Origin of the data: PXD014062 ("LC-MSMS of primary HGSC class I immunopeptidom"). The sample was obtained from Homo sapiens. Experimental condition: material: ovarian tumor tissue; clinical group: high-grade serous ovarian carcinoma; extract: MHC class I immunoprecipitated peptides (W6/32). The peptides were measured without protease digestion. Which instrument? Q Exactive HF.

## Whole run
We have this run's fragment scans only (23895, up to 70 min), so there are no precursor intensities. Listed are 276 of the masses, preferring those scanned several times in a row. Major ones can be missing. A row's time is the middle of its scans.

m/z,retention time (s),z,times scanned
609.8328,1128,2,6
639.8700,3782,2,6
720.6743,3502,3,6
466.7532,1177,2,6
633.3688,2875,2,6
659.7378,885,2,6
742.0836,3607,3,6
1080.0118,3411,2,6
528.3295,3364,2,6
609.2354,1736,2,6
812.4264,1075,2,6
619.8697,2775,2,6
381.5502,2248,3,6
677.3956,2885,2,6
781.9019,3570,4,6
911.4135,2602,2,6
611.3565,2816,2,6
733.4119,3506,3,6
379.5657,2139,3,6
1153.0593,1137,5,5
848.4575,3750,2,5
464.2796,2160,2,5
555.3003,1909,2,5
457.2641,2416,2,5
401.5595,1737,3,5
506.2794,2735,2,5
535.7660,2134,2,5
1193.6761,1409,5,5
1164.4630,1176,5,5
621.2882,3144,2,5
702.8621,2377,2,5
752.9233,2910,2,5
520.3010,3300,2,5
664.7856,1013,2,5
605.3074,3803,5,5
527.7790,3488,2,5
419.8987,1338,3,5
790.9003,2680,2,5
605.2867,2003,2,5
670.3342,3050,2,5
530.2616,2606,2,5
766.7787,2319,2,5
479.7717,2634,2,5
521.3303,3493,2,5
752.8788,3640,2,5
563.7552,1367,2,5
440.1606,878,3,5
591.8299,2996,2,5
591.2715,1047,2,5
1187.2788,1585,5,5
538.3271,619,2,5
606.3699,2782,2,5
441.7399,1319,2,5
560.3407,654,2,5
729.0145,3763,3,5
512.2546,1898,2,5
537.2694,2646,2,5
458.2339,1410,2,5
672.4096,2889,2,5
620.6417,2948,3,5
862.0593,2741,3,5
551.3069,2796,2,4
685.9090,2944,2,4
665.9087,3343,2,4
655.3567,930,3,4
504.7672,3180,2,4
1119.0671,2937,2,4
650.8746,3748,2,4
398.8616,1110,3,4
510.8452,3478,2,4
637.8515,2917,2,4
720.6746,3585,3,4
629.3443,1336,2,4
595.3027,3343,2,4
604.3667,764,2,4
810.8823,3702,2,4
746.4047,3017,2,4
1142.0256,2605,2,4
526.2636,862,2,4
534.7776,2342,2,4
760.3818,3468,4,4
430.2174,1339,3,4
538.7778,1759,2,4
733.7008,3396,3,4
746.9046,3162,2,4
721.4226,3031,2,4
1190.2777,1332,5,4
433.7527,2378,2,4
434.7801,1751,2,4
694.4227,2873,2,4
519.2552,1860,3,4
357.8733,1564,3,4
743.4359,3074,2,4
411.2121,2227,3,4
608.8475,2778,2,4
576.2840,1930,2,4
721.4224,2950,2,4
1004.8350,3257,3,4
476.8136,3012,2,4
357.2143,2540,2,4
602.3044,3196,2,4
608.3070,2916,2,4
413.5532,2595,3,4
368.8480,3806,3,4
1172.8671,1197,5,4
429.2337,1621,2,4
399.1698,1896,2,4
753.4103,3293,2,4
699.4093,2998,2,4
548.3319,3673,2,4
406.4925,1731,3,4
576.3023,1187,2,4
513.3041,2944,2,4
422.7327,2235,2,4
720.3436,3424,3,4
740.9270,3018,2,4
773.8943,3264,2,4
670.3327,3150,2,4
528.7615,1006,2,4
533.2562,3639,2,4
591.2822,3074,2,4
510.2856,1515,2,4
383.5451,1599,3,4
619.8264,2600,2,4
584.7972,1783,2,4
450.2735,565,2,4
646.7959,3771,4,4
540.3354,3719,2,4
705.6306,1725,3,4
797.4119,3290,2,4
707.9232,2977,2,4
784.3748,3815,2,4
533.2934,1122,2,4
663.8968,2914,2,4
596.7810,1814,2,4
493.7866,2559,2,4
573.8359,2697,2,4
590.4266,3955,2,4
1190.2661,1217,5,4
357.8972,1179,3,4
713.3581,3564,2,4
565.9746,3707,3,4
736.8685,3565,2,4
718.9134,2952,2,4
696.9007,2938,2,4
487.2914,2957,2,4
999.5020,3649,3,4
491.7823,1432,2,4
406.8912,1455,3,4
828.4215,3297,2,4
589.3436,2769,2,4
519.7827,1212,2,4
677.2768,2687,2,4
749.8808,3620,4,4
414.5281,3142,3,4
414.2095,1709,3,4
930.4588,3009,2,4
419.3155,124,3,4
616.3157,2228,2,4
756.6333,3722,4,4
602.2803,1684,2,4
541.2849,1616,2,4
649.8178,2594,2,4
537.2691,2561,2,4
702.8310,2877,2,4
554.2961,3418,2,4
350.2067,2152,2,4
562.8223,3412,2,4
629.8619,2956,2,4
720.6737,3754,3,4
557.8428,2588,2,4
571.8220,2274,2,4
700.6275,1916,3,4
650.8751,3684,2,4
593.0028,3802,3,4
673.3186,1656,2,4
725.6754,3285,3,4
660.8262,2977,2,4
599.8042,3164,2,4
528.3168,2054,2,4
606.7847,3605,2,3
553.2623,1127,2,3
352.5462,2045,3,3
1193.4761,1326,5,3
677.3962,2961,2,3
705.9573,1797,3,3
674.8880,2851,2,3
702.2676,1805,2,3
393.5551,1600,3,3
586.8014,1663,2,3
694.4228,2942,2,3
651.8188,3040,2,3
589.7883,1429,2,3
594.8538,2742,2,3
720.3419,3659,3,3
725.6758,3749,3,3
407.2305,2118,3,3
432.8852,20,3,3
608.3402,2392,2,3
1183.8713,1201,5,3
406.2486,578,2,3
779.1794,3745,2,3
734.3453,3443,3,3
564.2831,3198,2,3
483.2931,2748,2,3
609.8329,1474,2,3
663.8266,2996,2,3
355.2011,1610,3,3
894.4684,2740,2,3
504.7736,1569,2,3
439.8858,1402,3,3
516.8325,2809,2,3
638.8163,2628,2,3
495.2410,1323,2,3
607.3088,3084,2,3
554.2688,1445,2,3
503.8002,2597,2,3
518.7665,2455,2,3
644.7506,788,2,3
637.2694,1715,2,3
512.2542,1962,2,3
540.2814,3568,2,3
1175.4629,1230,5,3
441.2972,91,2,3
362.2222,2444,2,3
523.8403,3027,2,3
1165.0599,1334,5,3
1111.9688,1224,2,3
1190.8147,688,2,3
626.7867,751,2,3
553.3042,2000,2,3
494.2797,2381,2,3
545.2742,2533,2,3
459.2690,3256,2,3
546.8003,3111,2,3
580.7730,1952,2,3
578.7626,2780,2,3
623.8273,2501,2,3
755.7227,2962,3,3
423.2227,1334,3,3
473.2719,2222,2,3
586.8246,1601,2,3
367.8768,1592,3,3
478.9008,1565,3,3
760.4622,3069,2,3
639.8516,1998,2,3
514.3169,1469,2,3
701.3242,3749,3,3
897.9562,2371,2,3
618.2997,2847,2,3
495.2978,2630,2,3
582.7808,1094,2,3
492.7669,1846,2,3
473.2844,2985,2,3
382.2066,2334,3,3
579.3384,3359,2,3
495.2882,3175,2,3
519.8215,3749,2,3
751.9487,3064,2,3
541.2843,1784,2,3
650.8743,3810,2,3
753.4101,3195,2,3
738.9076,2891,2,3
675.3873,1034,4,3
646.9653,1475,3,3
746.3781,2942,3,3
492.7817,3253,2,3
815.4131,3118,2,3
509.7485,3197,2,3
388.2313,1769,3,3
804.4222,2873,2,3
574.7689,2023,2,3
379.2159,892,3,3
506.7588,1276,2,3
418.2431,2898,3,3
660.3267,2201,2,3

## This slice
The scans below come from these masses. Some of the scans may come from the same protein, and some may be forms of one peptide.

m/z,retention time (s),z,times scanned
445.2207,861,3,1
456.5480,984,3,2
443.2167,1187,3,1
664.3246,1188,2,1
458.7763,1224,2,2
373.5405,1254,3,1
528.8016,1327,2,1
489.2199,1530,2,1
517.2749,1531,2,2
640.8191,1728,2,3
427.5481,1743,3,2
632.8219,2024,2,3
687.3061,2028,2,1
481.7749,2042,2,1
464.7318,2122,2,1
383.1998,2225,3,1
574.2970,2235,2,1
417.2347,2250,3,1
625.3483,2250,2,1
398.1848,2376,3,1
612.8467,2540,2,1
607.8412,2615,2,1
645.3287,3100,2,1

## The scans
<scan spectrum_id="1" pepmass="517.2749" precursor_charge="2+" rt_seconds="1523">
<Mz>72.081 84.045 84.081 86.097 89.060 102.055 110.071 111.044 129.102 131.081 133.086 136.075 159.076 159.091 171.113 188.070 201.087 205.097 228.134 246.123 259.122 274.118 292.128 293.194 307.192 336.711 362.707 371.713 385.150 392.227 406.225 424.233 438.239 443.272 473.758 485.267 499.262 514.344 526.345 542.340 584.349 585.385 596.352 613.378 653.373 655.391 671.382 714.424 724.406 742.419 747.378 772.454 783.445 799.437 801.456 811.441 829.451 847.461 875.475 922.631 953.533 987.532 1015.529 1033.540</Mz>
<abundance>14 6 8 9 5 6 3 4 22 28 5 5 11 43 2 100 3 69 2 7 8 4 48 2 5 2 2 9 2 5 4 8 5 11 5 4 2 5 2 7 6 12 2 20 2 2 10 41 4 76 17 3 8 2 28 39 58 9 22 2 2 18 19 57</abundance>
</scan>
Possible peptides:
1. SAKRVAESW (prob. 0.99)
Protein: Zinc finger SWIM domain-containing protein 4 (ZSWIM4, Q9H7M6)
Peaks accounted for:
ion	m/z
immonium V	72.081
immonium E-H2O	84.045
immonium K-NH3	84.081
immonium E	102.055
a2	131.081
b2	159.076
immonium W	159.091
internal VA	171.113
internal AE	201.087
y1	205.097
y2-H2O	274.118
y2	292.128
b6++	307.192
b7-H2O++	362.707
b7++	371.713
b8-H2O++	406.225
y7++	438.239
b4	443.272
y8++	473.758
a5	514.344
b5	542.340
a6	585.385
b6-NH3	596.352
b6	613.378
a7	714.424
b7-H2O	724.406
b7	742.419
y6	747.378
a8	801.456
b8-H2O	811.441
b8	829.451
y7	875.475
prec	1033.540

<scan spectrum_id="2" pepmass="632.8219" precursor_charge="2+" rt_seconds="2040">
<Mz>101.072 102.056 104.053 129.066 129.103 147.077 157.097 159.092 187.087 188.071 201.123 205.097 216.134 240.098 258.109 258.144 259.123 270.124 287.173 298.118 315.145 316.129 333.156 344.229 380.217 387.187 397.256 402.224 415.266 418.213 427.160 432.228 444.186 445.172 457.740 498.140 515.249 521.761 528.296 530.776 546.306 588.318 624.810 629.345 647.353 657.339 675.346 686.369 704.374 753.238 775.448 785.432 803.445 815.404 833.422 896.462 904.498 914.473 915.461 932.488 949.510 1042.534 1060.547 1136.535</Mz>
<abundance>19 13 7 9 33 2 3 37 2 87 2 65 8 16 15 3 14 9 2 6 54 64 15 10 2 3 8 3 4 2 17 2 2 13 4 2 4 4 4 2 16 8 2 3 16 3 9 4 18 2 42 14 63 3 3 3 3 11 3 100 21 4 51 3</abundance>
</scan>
Possible peptides:
1. KSKAMTGVEQW (prob. 0.99)
Protein: T-complex protein 1 subunit gamma (CCT3, P49368)
Peaks accounted for:
ion	m/z
immonium Q	101.072
immonium E	102.056
immonium M	104.053
internal GV-CO	129.103
internal GV	157.097
immonium W	159.092
y1-H2O	187.087
y1	205.097
b2	216.134
internal EQ-H2O	240.098
internal EQ	258.109
internal TGV	258.144
internal SKA	287.173
y2-H2O	315.145
y2-NH3	316.129
y2	333.156
b3	344.229
internal TGVE	387.187
b4-H2O	397.256
b8++	402.224
b4	415.266
internal SKAM	418.213
internal KAMT	432.228
y3-H2O	444.186
y3-NH3	445.172
b9-H2O++	457.740
b5-H2O	528.296
b10++	530.776
b5	546.306
b6-H2O	629.345
b6	647.353
b7-H2O	686.369
b7	704.374
a8	775.448
b8-H2O	785.432
b8	803.445
a9	904.498
b9-H2O	914.473
b9-NH3	915.461
b9	932.488
b10-H2O	1042.534
b10	1060.547
y10	1136.535

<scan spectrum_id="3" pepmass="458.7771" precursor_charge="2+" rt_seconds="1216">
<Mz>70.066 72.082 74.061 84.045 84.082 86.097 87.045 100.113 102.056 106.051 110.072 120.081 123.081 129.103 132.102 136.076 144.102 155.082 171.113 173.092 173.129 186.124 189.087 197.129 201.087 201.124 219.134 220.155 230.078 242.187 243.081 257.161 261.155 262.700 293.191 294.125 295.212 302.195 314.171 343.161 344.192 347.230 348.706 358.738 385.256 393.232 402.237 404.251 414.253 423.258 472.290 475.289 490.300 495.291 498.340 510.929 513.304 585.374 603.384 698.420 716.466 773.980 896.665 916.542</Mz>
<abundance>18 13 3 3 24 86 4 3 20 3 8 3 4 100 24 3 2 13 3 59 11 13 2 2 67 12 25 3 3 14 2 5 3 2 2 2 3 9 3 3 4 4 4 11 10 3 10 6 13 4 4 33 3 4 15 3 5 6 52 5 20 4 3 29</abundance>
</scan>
Possible peptides:
1. AEIKAGKSL (prob. 0.99)
Protein: Espin (ESPN, B1AK53)
Peaks accounted for:
ion	m/z
immonium E-H2O	84.045
immonium K-NH3	84.082
immonium L/I	86.097
immonium E	102.056
y1	132.102
a2	173.092
internal GK	186.124
b2	201.087
y2-H2O	201.124
y2	219.134
internal IK	242.187
internal KAG	257.161
y6-H2O++	293.191
y6++	302.195
b3	314.171
internal AGKS	344.192
y3	347.230
y7++	358.738
internal KAGK	385.256
b8++	393.232
y4	404.251
y8-H2O++	414.253
y8++	423.258
y5	475.289
b5-H2O	495.291
b5	513.304
y6-H2O	585.374
y6	603.384
b7	698.420
y7	716.466
prec	916.542

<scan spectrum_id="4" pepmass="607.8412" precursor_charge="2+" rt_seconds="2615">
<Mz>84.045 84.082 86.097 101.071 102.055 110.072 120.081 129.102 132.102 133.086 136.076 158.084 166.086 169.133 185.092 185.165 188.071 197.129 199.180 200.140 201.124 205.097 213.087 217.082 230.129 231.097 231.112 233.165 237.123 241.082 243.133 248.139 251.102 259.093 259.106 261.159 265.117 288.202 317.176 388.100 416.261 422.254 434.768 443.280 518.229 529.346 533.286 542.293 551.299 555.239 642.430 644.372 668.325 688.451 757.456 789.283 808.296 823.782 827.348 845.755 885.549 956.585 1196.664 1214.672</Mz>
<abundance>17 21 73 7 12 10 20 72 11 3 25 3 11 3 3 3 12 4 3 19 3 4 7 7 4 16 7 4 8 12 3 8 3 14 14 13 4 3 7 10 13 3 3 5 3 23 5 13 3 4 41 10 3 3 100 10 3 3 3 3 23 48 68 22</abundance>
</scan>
Possible peptides:
1. EEAKDLIQRL (prob. 0.99)
Protein: Serine/threonine-protein kinase MRCK beta (CDC42BPB, Q9Y5S2)
Peaks accounted for:
ion	m/z
immonium E-H2O	84.045
immonium K-NH3	84.082
immonium L/I	86.097
immonium Q	101.071
a1	102.055
y1	132.102
internal AK	200.140
a2	231.097
b2-H2O	241.082
b2	259.093
y2	288.202
y3	416.261
y7-NH3++	434.768
y7++	443.280
y4	529.346
b9-H2O++	533.286
b9++	542.293
b5-H2O	555.239
y5	642.430
b6-H2O	668.325
y6	757.456
y7	885.549
y8	956.585
prec	1214.672

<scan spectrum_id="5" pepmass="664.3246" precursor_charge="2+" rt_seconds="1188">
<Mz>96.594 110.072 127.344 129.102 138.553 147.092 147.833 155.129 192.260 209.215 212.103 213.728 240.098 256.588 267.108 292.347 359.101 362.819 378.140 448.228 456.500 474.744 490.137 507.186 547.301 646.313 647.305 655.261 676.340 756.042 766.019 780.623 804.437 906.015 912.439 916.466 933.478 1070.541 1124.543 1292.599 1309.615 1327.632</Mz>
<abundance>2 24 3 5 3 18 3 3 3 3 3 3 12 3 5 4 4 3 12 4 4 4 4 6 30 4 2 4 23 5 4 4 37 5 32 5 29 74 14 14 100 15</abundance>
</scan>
Possible peptides:
1. QEHEKEVRSW (prob. 0.99)
Protein: Epsin-3 (EPN3, Q9H201)
Peaks accounted for:
ion	m/z
immonium H	110.072
b2-H2O	240.098
internal EH	267.108
b3-NH3	378.140
y3	448.228
b4-NH3	507.186
y4	547.301
y5	676.340
y6	804.437
y7-NH3	916.466
y7	933.478
y8	1070.541
prec	1327.632

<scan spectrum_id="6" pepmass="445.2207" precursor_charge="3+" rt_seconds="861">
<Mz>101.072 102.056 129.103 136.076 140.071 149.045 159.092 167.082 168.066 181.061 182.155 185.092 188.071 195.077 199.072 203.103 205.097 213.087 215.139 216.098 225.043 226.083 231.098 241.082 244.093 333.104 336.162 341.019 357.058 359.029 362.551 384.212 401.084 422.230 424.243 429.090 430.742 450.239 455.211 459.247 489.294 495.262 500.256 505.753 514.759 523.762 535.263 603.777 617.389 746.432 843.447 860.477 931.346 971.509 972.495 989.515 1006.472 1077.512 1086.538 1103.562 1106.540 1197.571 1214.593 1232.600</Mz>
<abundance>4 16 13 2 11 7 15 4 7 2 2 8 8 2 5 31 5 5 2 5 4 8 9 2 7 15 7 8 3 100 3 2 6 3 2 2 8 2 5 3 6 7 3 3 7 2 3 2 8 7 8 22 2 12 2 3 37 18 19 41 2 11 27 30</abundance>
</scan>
Possible peptides:
1. TENENEKRKW (prob. 0.99)
Protein: Serine/threonine-protein kinase MRCK beta (CDC42BPB, Q9Y5S2)
Peaks accounted for:
ion	m/z
immonium E	102.056
immonium W	159.092
a2	203.103
y1	205.097
b2-H2O	213.087
internal EN-CO	216.098
internal EN-H2O	226.083
b2	231.098
internal EN	244.093
y6-NH3++	422.230
y6++	430.742
y3	489.294
y7++	495.262
y4	617.389
y5	746.432
y6-NH3	843.447
y6	860.477
y7-H2O	971.509
y7-NH3	972.495
y7	989.515
y8-NH3	1086.538
y8	1103.562
y9-H2O	1214.593
y9	1232.600

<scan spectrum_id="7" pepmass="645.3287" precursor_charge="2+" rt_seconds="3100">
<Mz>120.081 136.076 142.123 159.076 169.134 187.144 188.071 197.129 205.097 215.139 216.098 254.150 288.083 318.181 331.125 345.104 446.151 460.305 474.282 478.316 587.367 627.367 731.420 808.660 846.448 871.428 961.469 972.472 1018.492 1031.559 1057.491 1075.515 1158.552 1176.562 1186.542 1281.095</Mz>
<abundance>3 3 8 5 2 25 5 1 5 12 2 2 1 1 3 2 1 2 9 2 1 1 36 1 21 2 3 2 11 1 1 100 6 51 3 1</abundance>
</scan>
Possible peptides:
1. ITGGDDSGIRLW (prob. 0.99)
Protein: tRNA (34-2'-O)-methyltransferase regulator WDR6 (WDR6, Q9NNW5)
Peaks accounted for:
ion	m/z
internal TG	159.076
a2	187.144
b2-H2O	197.129
y1	205.097
b2	215.139
internal TGG	216.098
b3-H2O	254.150
internal GDD	288.083
y2	318.181
internal TGGD	331.125
internal GGDD	345.104
y3	474.282
y4	587.367
y5-NH3	627.367
y6	731.420
y7	846.448
y8	961.469
b10	972.472
y9	1018.492
y10	1075.515
y11-H2O	1158.552
y11	1176.562

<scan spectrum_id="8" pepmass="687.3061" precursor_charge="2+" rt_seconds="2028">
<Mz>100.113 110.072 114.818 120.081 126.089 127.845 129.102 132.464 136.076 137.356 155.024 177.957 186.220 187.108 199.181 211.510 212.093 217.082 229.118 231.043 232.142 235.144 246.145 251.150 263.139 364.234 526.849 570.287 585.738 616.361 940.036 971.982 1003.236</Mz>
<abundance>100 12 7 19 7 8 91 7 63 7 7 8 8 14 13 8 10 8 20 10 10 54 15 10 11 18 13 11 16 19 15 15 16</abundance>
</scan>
Possible peptides: no confident match

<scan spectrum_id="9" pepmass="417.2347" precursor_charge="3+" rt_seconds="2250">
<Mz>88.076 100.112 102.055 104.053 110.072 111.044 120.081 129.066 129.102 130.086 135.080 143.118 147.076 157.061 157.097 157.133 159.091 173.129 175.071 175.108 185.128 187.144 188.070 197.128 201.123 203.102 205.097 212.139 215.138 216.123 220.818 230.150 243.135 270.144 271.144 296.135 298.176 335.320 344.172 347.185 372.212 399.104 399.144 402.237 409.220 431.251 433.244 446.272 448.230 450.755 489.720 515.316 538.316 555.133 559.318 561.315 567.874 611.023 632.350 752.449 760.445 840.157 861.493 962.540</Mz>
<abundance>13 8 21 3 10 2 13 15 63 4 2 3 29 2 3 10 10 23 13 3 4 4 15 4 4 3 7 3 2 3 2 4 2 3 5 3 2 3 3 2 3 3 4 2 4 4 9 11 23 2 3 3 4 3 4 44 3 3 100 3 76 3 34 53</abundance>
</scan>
Possible peptides:
1. SSITTKAISRW (prob. 0.99)
Protein: T-complex protein 1 subunit gamma (CCT3, P49368)
Peaks accounted for:
ion	m/z
a2	147.076
b2-H2O	157.061
internal AI-CO	157.133
immonium W	159.091
internal SI-CO	173.129
b2	175.071
internal TT-CO	175.108
internal AI	185.128
internal IT-CO	187.144
internal IT-H2O	197.128
internal SI	201.123
internal TT	203.102
y1	205.097
internal TK-H2O	212.139
internal IT	215.138
internal TK	230.150
b3-H2O	270.144
y2-NH3	344.172
y6-NH3++	372.212
internal TTKA	402.237
y7++	431.251
y3	448.230
y9++	538.316
y4	561.315
y5	632.350
y6	760.445
y7	861.493
y8	962.540

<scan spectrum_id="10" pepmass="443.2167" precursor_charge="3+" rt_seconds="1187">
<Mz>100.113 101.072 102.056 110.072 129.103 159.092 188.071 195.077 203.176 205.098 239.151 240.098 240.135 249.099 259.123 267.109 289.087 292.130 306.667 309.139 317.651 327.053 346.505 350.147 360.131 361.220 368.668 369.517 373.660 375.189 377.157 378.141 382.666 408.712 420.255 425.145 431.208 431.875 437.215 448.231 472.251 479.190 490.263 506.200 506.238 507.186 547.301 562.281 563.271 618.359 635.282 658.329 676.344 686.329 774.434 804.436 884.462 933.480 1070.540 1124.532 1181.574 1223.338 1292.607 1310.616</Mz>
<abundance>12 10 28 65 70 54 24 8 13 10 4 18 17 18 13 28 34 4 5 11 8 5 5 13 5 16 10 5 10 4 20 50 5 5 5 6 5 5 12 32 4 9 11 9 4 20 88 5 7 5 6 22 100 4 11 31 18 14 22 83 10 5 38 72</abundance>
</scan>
The same neutral mass as scan 5, at another charge and at about the same time. The peaks in common include scan 5's y3, y4, y5, y6, y7 and y8.
Possible peptides:
1. QEHEKEVRSW (prob. 0.99)
Protein: Epsin-3 (EPN3, Q9H201)
Peaks accounted for:
ion	m/z
a1	101.072
immonium E	102.056
immonium H	110.072
immonium W	159.092
y1	205.098
b2-H2O	240.098
internal EH-H2O	249.099
internal EH	267.109
y2	292.130
b5-H2O++	317.651
b3-H2O	377.157
b3-NH3	378.141
b6-NH3++	382.666
y3-NH3	431.208
prec-H2O+++	437.215
y3	448.231
internal EVRS	472.251
b4-H2O	506.200
b4-NH3	507.186
y4	547.301
b9++	562.281
b5-NH3	635.282
y5-H2O	658.329
y5	676.344
y6	804.436
y7	933.480
y8	1070.540
y9-H2O	1181.574

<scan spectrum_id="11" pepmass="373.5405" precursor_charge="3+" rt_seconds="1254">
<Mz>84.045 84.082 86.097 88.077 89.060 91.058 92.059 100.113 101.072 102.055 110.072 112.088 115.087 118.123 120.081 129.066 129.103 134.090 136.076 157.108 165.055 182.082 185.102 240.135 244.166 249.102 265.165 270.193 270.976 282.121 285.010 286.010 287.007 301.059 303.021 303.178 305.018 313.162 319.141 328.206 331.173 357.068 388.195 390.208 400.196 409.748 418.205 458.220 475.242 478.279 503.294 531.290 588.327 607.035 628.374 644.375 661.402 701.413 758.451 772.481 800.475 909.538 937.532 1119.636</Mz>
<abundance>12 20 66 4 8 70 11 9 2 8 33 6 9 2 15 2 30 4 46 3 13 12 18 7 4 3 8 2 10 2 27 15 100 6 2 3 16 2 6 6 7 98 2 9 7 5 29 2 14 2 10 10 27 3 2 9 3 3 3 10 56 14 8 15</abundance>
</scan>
Possible peptides:
1. RSSSLIRHY (prob. 0.99)
Protein: Zinc finger protein 623 (ZNF623, O75123)
Peaks accounted for:
ion	m/z
immonium L/I	86.097
immonium H	110.072
immonium R-NH3	112.088
immonium Y	136.076
y1	182.082
a3	303.178
b3-H2O	313.162
y2	319.141
b3	331.173
a4	390.208
b4-H2O	400.196
b4	418.205
y3-NH3	458.220
y3	475.242
a5	503.294
b5	531.290
y4	588.327
b6	644.375
y5	701.413
a7	772.481
b7	800.475
a8	909.538
b8	937.532

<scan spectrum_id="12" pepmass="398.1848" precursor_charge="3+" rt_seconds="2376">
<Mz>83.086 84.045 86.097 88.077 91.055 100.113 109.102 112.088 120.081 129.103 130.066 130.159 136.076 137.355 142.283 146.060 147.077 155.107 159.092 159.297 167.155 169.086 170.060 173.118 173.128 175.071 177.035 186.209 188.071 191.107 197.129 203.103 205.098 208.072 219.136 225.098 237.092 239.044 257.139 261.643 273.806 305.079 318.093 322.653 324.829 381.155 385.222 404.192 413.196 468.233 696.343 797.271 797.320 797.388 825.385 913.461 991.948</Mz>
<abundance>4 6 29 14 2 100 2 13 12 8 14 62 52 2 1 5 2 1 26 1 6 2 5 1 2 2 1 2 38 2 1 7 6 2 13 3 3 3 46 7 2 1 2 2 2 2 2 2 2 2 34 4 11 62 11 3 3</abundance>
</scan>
Possible peptides:
1. SSHRLDEYW (prob. 0.98)
Protein: tRNA (34-2'-O)-methyltransferase regulator WDR6 (WDR6, Q9NNW5)
Peaks accounted for:
ion	m/z
immonium E-H2O	84.045
immonium L/I	86.097
immonium R-NH3	112.088
immonium Y	136.076
a2	147.077
immonium W	159.092
b2	175.071
y1	205.098
internal RLD	385.222
b7-H2O++	404.192
b7++	413.196
b4	468.233
b6	696.343
a7	797.388
b7	825.385

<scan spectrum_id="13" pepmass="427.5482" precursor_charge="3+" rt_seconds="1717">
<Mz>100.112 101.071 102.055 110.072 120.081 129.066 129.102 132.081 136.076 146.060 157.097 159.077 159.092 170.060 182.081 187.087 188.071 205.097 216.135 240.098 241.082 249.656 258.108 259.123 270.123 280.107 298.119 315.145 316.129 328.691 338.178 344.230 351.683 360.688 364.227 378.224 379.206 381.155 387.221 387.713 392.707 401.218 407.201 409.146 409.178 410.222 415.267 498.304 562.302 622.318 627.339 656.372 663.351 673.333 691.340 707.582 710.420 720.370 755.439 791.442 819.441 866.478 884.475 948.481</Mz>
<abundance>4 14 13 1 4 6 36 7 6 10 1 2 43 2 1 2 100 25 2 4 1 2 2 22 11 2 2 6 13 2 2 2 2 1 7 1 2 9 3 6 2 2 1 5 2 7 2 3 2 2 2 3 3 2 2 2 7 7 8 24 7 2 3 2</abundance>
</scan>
Compared with scan 2, the neutral mass is about 15.99 Da heavier. Shared peaks include that scan's b2, b3, b4 and y1. Moved by the same mass, divided by the ion's charge: that scan's b5 to 562.302, b6 to 663.351, b7 to 720.370, b8 to 819.441, b8++ to 410.222.
Possible peptides:
1. KSKAM(+15.99)TGVEQW (prob. 0.99)
Protein: T-complex protein 1 subunit gamma (CCT3, P49368)
Peaks accounted for:
ion	m/z
immonium Q	101.071
immonium E	102.055
immonium W	159.092
y1-H2O	187.087
y1	205.097
b2	216.135
y2-H2O	315.145
y2-NH3	316.129
b3	344.230
b7-H2O++	351.683
b7++	360.688
b8-H2O++	401.218
b8++	410.222
b4	415.267
b5-CH4SO	498.304
b5	562.302
b7-CH4SO	656.372
b6	663.351
b7	720.370
b8-CH4SO	755.439
a8	791.442
b8	819.441
b9	948.481

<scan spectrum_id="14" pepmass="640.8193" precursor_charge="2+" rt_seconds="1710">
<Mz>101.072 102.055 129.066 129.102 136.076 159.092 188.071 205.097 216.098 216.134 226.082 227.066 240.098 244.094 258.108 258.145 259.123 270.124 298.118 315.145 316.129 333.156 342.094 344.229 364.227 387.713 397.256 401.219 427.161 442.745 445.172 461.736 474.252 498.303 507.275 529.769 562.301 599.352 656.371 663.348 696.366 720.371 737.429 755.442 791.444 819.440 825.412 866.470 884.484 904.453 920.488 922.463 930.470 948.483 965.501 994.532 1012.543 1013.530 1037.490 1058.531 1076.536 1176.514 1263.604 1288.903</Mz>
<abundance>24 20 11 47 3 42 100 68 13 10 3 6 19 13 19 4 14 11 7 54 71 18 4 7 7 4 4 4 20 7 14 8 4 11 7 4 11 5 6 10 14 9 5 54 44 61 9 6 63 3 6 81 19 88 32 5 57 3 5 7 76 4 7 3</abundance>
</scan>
The same neutral mass as scan 13, in a different charge state and at about the same time. Recurring here: scan 13's b2, b3, b5, b6, b7, b8, b9 and y1.
Possible peptides:
1. KSKAM(+15.99)TGVEQW (prob. 0.99)
Protein: T-complex protein 1 subunit gamma (CCT3, P49368)
Peaks accounted for:
ion	m/z
immonium Q	101.072
immonium E	102.055
immonium W	159.092
y1	205.097
b2	216.134
internal TGV	258.145
y2-H2O	315.145
y2-NH3	316.129
y2	333.156
b3	344.229
b4-H2O	397.256
b8-H2O++	401.219
y3-NH3	445.172
b5-CH4SO	498.303
b10-H2O++	529.769
b5	562.301
b6-CH4SO	599.352
b7-CH4SO	656.371
b6	663.348
b7	720.371
b8-CH4SO	755.442
a8	791.444
b8	819.440
b9-CH4SO	884.484
a9	920.488
b9-H2O	930.470
b9	948.483
b10-CH4SO	1012.543
b10-H2O	1058.531
b10	1076.536

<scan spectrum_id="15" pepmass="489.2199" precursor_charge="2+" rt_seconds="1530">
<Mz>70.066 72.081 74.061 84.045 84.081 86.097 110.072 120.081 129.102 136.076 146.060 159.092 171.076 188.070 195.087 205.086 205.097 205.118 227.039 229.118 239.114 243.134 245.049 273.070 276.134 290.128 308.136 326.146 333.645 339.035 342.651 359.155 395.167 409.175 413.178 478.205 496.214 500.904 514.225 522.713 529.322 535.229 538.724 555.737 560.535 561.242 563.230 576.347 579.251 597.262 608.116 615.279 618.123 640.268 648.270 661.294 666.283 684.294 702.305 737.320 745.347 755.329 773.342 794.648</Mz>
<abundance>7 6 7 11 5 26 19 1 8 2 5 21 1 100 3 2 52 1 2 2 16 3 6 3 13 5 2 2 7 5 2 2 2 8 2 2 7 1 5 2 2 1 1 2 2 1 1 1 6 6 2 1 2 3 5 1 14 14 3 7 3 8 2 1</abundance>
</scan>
Possible peptides:
1. HTSSTTSAW (prob. 0.99)
Protein: Lanosterol 14-alpha demethylase (CYP51A1, Q16850)
Peaks accounted for:
ion	m/z
immonium T	74.061
immonium H	110.072
immonium W	159.092
y1	205.097
b2	239.114
y2	276.134
b3	326.146
b7-H2O++	342.651
b4-H2O	395.167
b4	413.178
b5-H2O	496.214
b5	514.225
b6-H2O	597.262
b6	615.279
b7-H2O	684.294
b7	702.305
a8	745.347
b8-H2O	755.329
b8	773.342

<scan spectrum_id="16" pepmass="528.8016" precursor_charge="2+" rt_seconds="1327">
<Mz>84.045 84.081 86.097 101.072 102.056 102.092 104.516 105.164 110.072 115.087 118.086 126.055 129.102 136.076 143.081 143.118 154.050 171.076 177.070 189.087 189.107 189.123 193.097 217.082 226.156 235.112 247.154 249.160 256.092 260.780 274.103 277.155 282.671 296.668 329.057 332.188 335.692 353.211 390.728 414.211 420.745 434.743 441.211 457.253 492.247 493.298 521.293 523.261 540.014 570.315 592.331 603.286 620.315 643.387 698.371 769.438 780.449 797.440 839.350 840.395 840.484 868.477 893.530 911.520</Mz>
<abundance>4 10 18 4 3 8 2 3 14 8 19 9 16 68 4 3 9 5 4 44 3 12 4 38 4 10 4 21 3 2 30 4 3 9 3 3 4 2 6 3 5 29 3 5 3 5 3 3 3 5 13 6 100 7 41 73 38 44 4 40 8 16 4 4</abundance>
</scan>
Possible peptides:
1. YLHRQVAAV (prob. 0.99)
Protein: Antigen peptide transporter 1 (TAP1, Q03518)
Peaks accounted for:
ion	m/z
immonium Q-NH3	84.045
immonium L/I	86.097
immonium Q	101.072
immonium H	110.072
y1	118.086
immonium Y	136.076
y2	189.123
a2	249.160
b2	277.155
y7++	390.728
b3	414.211
b7++	434.743
internal HRQV	521.293
b4	570.315
y6	643.387
b5	698.371
y7	780.449
b6	797.440
a7	840.484
b7	868.477
y8	893.530
Further peaks fit a co-eluting peptide: SEGYPGQRY [z=2] - b2 217.082, b3 274.103, y4 523.261, y5 620.315, y7 840.395

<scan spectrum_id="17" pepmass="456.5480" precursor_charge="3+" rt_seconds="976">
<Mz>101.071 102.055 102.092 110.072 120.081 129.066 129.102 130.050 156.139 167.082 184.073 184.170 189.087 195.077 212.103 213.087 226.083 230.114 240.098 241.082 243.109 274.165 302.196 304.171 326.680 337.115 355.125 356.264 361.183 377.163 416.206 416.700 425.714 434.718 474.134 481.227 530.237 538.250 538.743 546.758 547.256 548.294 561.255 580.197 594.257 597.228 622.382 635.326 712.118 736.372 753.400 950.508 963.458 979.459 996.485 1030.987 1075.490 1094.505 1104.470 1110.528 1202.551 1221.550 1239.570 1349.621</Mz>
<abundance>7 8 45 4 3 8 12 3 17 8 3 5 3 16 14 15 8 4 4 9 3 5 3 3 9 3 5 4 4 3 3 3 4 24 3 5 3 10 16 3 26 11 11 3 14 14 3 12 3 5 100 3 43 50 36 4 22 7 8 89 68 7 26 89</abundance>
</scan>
Possible peptides:
1. QENQDTSSRRF (prob. 0.99)
Protein: E3 ubiquitin-protein ligase TRIM38 (TRIM38, O00635)
Peaks accounted for:
ion	m/z
a1	101.071
immonium E	102.055
immonium F	120.081
internal TS	189.087
a2	230.114
b2-H2O	240.098
b2-NH3	241.082
internal NQ	243.109
y5++	326.680
b3-NH3	355.125
y7-H2O++	425.714
y7++	434.718
y9-H2O++	546.758
y9-NH3++	547.256
y4-NH3	548.294
b5-H2O	597.228
y5-NH3	635.326
y6-NH3	736.372
y6	753.400
y8-NH3	979.459
y8	996.485
y9	1110.528
b10	1202.551
y10-H2O	1221.550
y10	1239.570

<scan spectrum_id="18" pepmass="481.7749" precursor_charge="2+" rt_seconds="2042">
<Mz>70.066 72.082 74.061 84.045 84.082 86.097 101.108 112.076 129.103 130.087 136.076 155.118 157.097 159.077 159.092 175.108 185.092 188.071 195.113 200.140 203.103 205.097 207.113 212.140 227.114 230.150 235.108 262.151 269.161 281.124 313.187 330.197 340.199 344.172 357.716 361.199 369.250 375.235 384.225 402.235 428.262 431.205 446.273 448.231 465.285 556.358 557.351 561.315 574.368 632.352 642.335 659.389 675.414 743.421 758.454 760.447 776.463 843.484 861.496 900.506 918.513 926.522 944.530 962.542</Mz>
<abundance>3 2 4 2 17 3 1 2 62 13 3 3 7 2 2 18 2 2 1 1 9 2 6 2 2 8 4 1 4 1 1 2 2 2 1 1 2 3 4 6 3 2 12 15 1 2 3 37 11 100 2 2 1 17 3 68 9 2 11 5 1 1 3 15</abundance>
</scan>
Relative to scan 9, this peptide measures about 287.15 Da lighter. Shared peaks include that scan's y1, y3, y4, y5, y6 and y7.
Possible peptides:
1. TTKAISRW (prob. 0.99)
Protein: T-complex protein 1 subunit gamma (CCT3, P49368)
Peaks accounted for:
ion	m/z
a1	74.061
immonium K-NH3	84.082
immonium L/I	86.097
immonium K	101.108
immonium W	159.092
a2	175.108
b2-H2O	185.092
internal KA	200.140
b2	203.103
y1	205.097
internal TK-H2O	212.140
internal TK	230.150
b3-H2O	313.187
y2-NH3	344.172
y2	361.199
b4-H2O	384.225
b4	402.235
internal AISR	428.262
y3-NH3	431.205
y3	448.231
y4	561.315
y5	632.352
y6-NH3	743.421
b7	758.454
y6	760.447
y7-H2O	843.484
y7	861.496
prec	962.542

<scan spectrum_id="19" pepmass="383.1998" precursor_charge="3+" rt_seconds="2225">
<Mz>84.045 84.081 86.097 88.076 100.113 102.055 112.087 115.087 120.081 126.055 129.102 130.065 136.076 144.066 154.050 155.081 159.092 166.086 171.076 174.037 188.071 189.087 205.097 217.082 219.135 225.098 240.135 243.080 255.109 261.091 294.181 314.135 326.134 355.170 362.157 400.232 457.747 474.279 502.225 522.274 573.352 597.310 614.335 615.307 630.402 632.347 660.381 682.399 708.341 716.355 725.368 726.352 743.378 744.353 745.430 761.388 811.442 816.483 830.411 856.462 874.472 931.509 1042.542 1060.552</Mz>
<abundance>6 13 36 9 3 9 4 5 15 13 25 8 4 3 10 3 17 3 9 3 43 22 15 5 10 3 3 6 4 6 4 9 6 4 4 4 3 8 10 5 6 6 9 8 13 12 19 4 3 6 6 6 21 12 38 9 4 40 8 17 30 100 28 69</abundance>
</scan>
Possible peptides:
1. SEDRSVRIW (prob. 0.99)
Protein: tRNA (34-2'-O)-methyltransferase regulator WDR6 (WDR6, Q9NNW5)
Peaks accounted for:
ion	m/z
immonium E-H2O	84.045
immonium L/I	86.097
immonium E	102.055
immonium R-NH3	112.087
immonium W	159.092
a2	189.087
y1	205.097
b2	217.082
y6-NH3++	400.232
y7-NH3++	457.747
y3	474.279
y4	573.352
y5	660.381
y6	816.483
b7	830.411
y7	931.509
y8-H2O	1042.542
y8	1060.552

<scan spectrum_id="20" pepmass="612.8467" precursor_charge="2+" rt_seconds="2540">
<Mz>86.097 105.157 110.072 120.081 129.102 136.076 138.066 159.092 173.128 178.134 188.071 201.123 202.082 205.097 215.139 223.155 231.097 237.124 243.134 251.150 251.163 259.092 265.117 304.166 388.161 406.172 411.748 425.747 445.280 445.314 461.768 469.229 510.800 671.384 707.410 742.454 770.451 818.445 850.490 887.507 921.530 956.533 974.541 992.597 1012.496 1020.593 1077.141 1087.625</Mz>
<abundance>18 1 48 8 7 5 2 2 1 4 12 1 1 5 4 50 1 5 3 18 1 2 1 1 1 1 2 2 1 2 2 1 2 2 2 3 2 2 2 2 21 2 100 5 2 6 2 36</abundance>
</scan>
Possible peptides:
1. HISSVRAVAVW (prob. 0.99)
Protein: tRNA (34-2'-O)-methyltransferase regulator WDR6 (WDR6, Q9NNW5)
Peaks accounted for:
ion	m/z
immonium L/I	86.097
immonium H	110.072
immonium W	159.092
internal IS-CO	173.128
internal IS	201.123
y1	205.097
a2	223.155
b2	251.150
y2	304.166
b8++	425.747
b10++	510.800
b8	850.490
y8	887.507
b9	921.530
y9-H2O	956.533
y9	974.541
a10	992.597
b10	1020.593
y10	1087.625

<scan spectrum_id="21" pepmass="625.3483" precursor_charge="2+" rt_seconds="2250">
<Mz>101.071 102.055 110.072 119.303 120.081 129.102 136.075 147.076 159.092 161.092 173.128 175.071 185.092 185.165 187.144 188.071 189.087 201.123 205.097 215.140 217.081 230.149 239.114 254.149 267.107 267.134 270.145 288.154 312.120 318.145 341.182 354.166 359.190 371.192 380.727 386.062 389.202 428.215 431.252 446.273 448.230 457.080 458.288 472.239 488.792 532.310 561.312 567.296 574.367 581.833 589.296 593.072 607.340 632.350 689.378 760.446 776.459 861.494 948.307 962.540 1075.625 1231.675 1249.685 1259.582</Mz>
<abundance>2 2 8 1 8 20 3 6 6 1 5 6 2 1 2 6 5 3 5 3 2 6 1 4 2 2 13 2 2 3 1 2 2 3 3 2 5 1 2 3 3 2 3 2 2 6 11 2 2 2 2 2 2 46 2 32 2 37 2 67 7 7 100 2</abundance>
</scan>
The same neutral mass as scan 9, in a different charge state and at about the same time. Shared peaks include scan 9's y1, y3, y4, y5, y6, y7, y7++ and y8.
Possible peptides:
1. SSITTKAISRW (prob. 0.99)
Protein: T-complex protein 1 subunit gamma (CCT3, P49368)
Peaks accounted for:
ion	m/z
a2	147.076
immonium W	159.092
internal SI-CO	173.128
b2	175.071
internal IT-CO	187.144
internal SI	201.123
y1	205.097
internal IT	215.140
internal TK	230.149
b3-H2O	270.145
b3	288.154
b4-H2O	371.192
y6++	380.727
b4	389.202
y7++	431.252
y3	448.230
b5-H2O	472.239
y4	561.312
y10++	581.833
y5	632.350
b7	689.378
y6	760.446
y7	861.494
y8	962.540
y9	1075.625
prec	1249.685

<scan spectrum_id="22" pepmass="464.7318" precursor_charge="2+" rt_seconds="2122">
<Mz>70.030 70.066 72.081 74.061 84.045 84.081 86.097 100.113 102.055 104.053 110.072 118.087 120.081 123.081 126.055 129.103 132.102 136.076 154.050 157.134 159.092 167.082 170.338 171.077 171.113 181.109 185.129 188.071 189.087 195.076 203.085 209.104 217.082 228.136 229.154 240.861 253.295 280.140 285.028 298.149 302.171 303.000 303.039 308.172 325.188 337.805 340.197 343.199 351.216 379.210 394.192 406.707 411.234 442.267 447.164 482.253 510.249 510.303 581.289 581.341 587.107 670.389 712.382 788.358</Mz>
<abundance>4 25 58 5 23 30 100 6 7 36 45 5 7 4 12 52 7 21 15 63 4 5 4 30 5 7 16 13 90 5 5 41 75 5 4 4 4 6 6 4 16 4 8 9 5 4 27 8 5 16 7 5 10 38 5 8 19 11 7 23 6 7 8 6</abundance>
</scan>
Possible peptides:
1. SEMAVAHAL (prob. 0.99)
Protein: T-complex protein 1 subunit gamma (CCT3, P49368)
Peaks accounted for:
ion	m/z
immonium V	72.081
immonium E-H2O	84.045
immonium L/I	86.097
immonium E	102.055
immonium M	104.053
immonium H	110.072
y1	132.102
internal AV	171.113
internal AH-CO	181.109
y2-H2O	185.129
a2	189.087
internal MA	203.085
internal AH	209.104
b2	217.082
internal AHA	280.140
internal VAH	308.172
y3	340.197
internal AVAH	379.210
y4	411.234
y5	510.303
y6	581.341
y7	712.382

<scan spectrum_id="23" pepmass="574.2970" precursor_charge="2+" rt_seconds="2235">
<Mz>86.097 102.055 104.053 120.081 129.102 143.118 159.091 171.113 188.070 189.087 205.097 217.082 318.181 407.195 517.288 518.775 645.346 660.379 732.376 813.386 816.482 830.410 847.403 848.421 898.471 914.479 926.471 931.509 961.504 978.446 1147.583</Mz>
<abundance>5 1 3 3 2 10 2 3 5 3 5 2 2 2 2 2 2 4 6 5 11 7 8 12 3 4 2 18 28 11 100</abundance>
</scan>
Same neutral mass as scan 19, at another charge and at about the same time. Shared peaks include scan 19's b2, b7, y1, y5, y6 and y7.
Possible peptides:
1. SEDRSVRIW (prob. 0.99)
Protein: tRNA (34-2'-O)-methyltransferase regulator WDR6 (WDR6, Q9NNW5)
Peaks accounted for:
ion	m/z
immonium L/I	86.097
immonium E	102.055
immonium W	159.091
a2	189.087
y1	205.097
b2	217.082
y2	318.181
b7-NH3++	407.195
y5	660.379
b7-NH3	813.386
y6	816.482
b7	830.410
y7-NH3	914.479
b8-NH3	926.471
y7	931.509
prec	1147.583
Further peaks fit a co-eluting peptide: AVMDSQGRVW [z=2] - b2 171.113, y4 517.288, y5 645.346, y6 732.376, y7 847.403, y8 978.446

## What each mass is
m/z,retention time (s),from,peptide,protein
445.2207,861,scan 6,TENENEKRKW,CDC42BPB
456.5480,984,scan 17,QENQDTSSRRF,TRIM38
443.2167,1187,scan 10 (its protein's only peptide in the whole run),QEHEKEVRSW,EPN3 (rests on one peptide)
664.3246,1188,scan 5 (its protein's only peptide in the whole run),QEHEKEVRSW,EPN3 (rests on one peptide)
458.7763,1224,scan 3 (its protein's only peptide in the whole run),AEIKAGKSL,ESPN (rests on one peptide)
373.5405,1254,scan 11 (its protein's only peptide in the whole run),RSSSLIRHY,ZNF623 (rests on one peptide)
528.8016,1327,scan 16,YLHRQVAAV,TAP1
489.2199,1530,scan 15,HTSSTTSAW,CYP51A1
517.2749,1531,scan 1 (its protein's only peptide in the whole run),SAKRVAESW,ZSWIM4 (rests on one peptide)
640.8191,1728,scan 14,KSKAM(+15.99)TGVEQW,CCT3
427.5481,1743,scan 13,KSKAM(+15.99)TGVEQW,CCT3
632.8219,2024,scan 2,KSKAMTGVEQW,CCT3
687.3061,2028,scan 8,not assigned,-
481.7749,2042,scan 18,TTKAISRW,CCT3
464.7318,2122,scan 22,SEMAVAHAL,CCT3
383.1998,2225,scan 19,SEDRSVRIW,WDR6
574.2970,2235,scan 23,SEDRSVRIW,WDR6
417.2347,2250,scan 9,SSITTKAISRW,CCT3
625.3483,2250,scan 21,SSITTKAISRW,CCT3
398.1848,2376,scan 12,SSHRLDEYW,WDR6
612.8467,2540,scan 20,HISSVRAVAVW,WDR6
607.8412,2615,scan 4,EEAKDLIQRL,CDC42BPB
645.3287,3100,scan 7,ITGGDDSGIRLW,WDR6

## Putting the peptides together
- Scans 2, 9, 13, 14, 18, 21 and 22: 4 peptides of T-complex protein 1 subunit gamma (CCT3, P49368). These scans cover residues 158-168, 414-422 and 425-435 of its 545 residues.
- Scans 4 and 6: 2 peptides of Serine/threonine-protein kinase MRCK beta (CDC42BPB, Q9Y5S2). These scans cover residues 311-320 and 1196-1205 of its 1711 residues.
- Scans 7, 12, 19, 20 and 23: 4 peptides of tRNA (34-2'-O)-methyltransferase regulator WDR6 (WDR6, Q9NNW5). These scans cover residues 228-236, 314-325, 773-783 and 836-844 of its 1121 residues.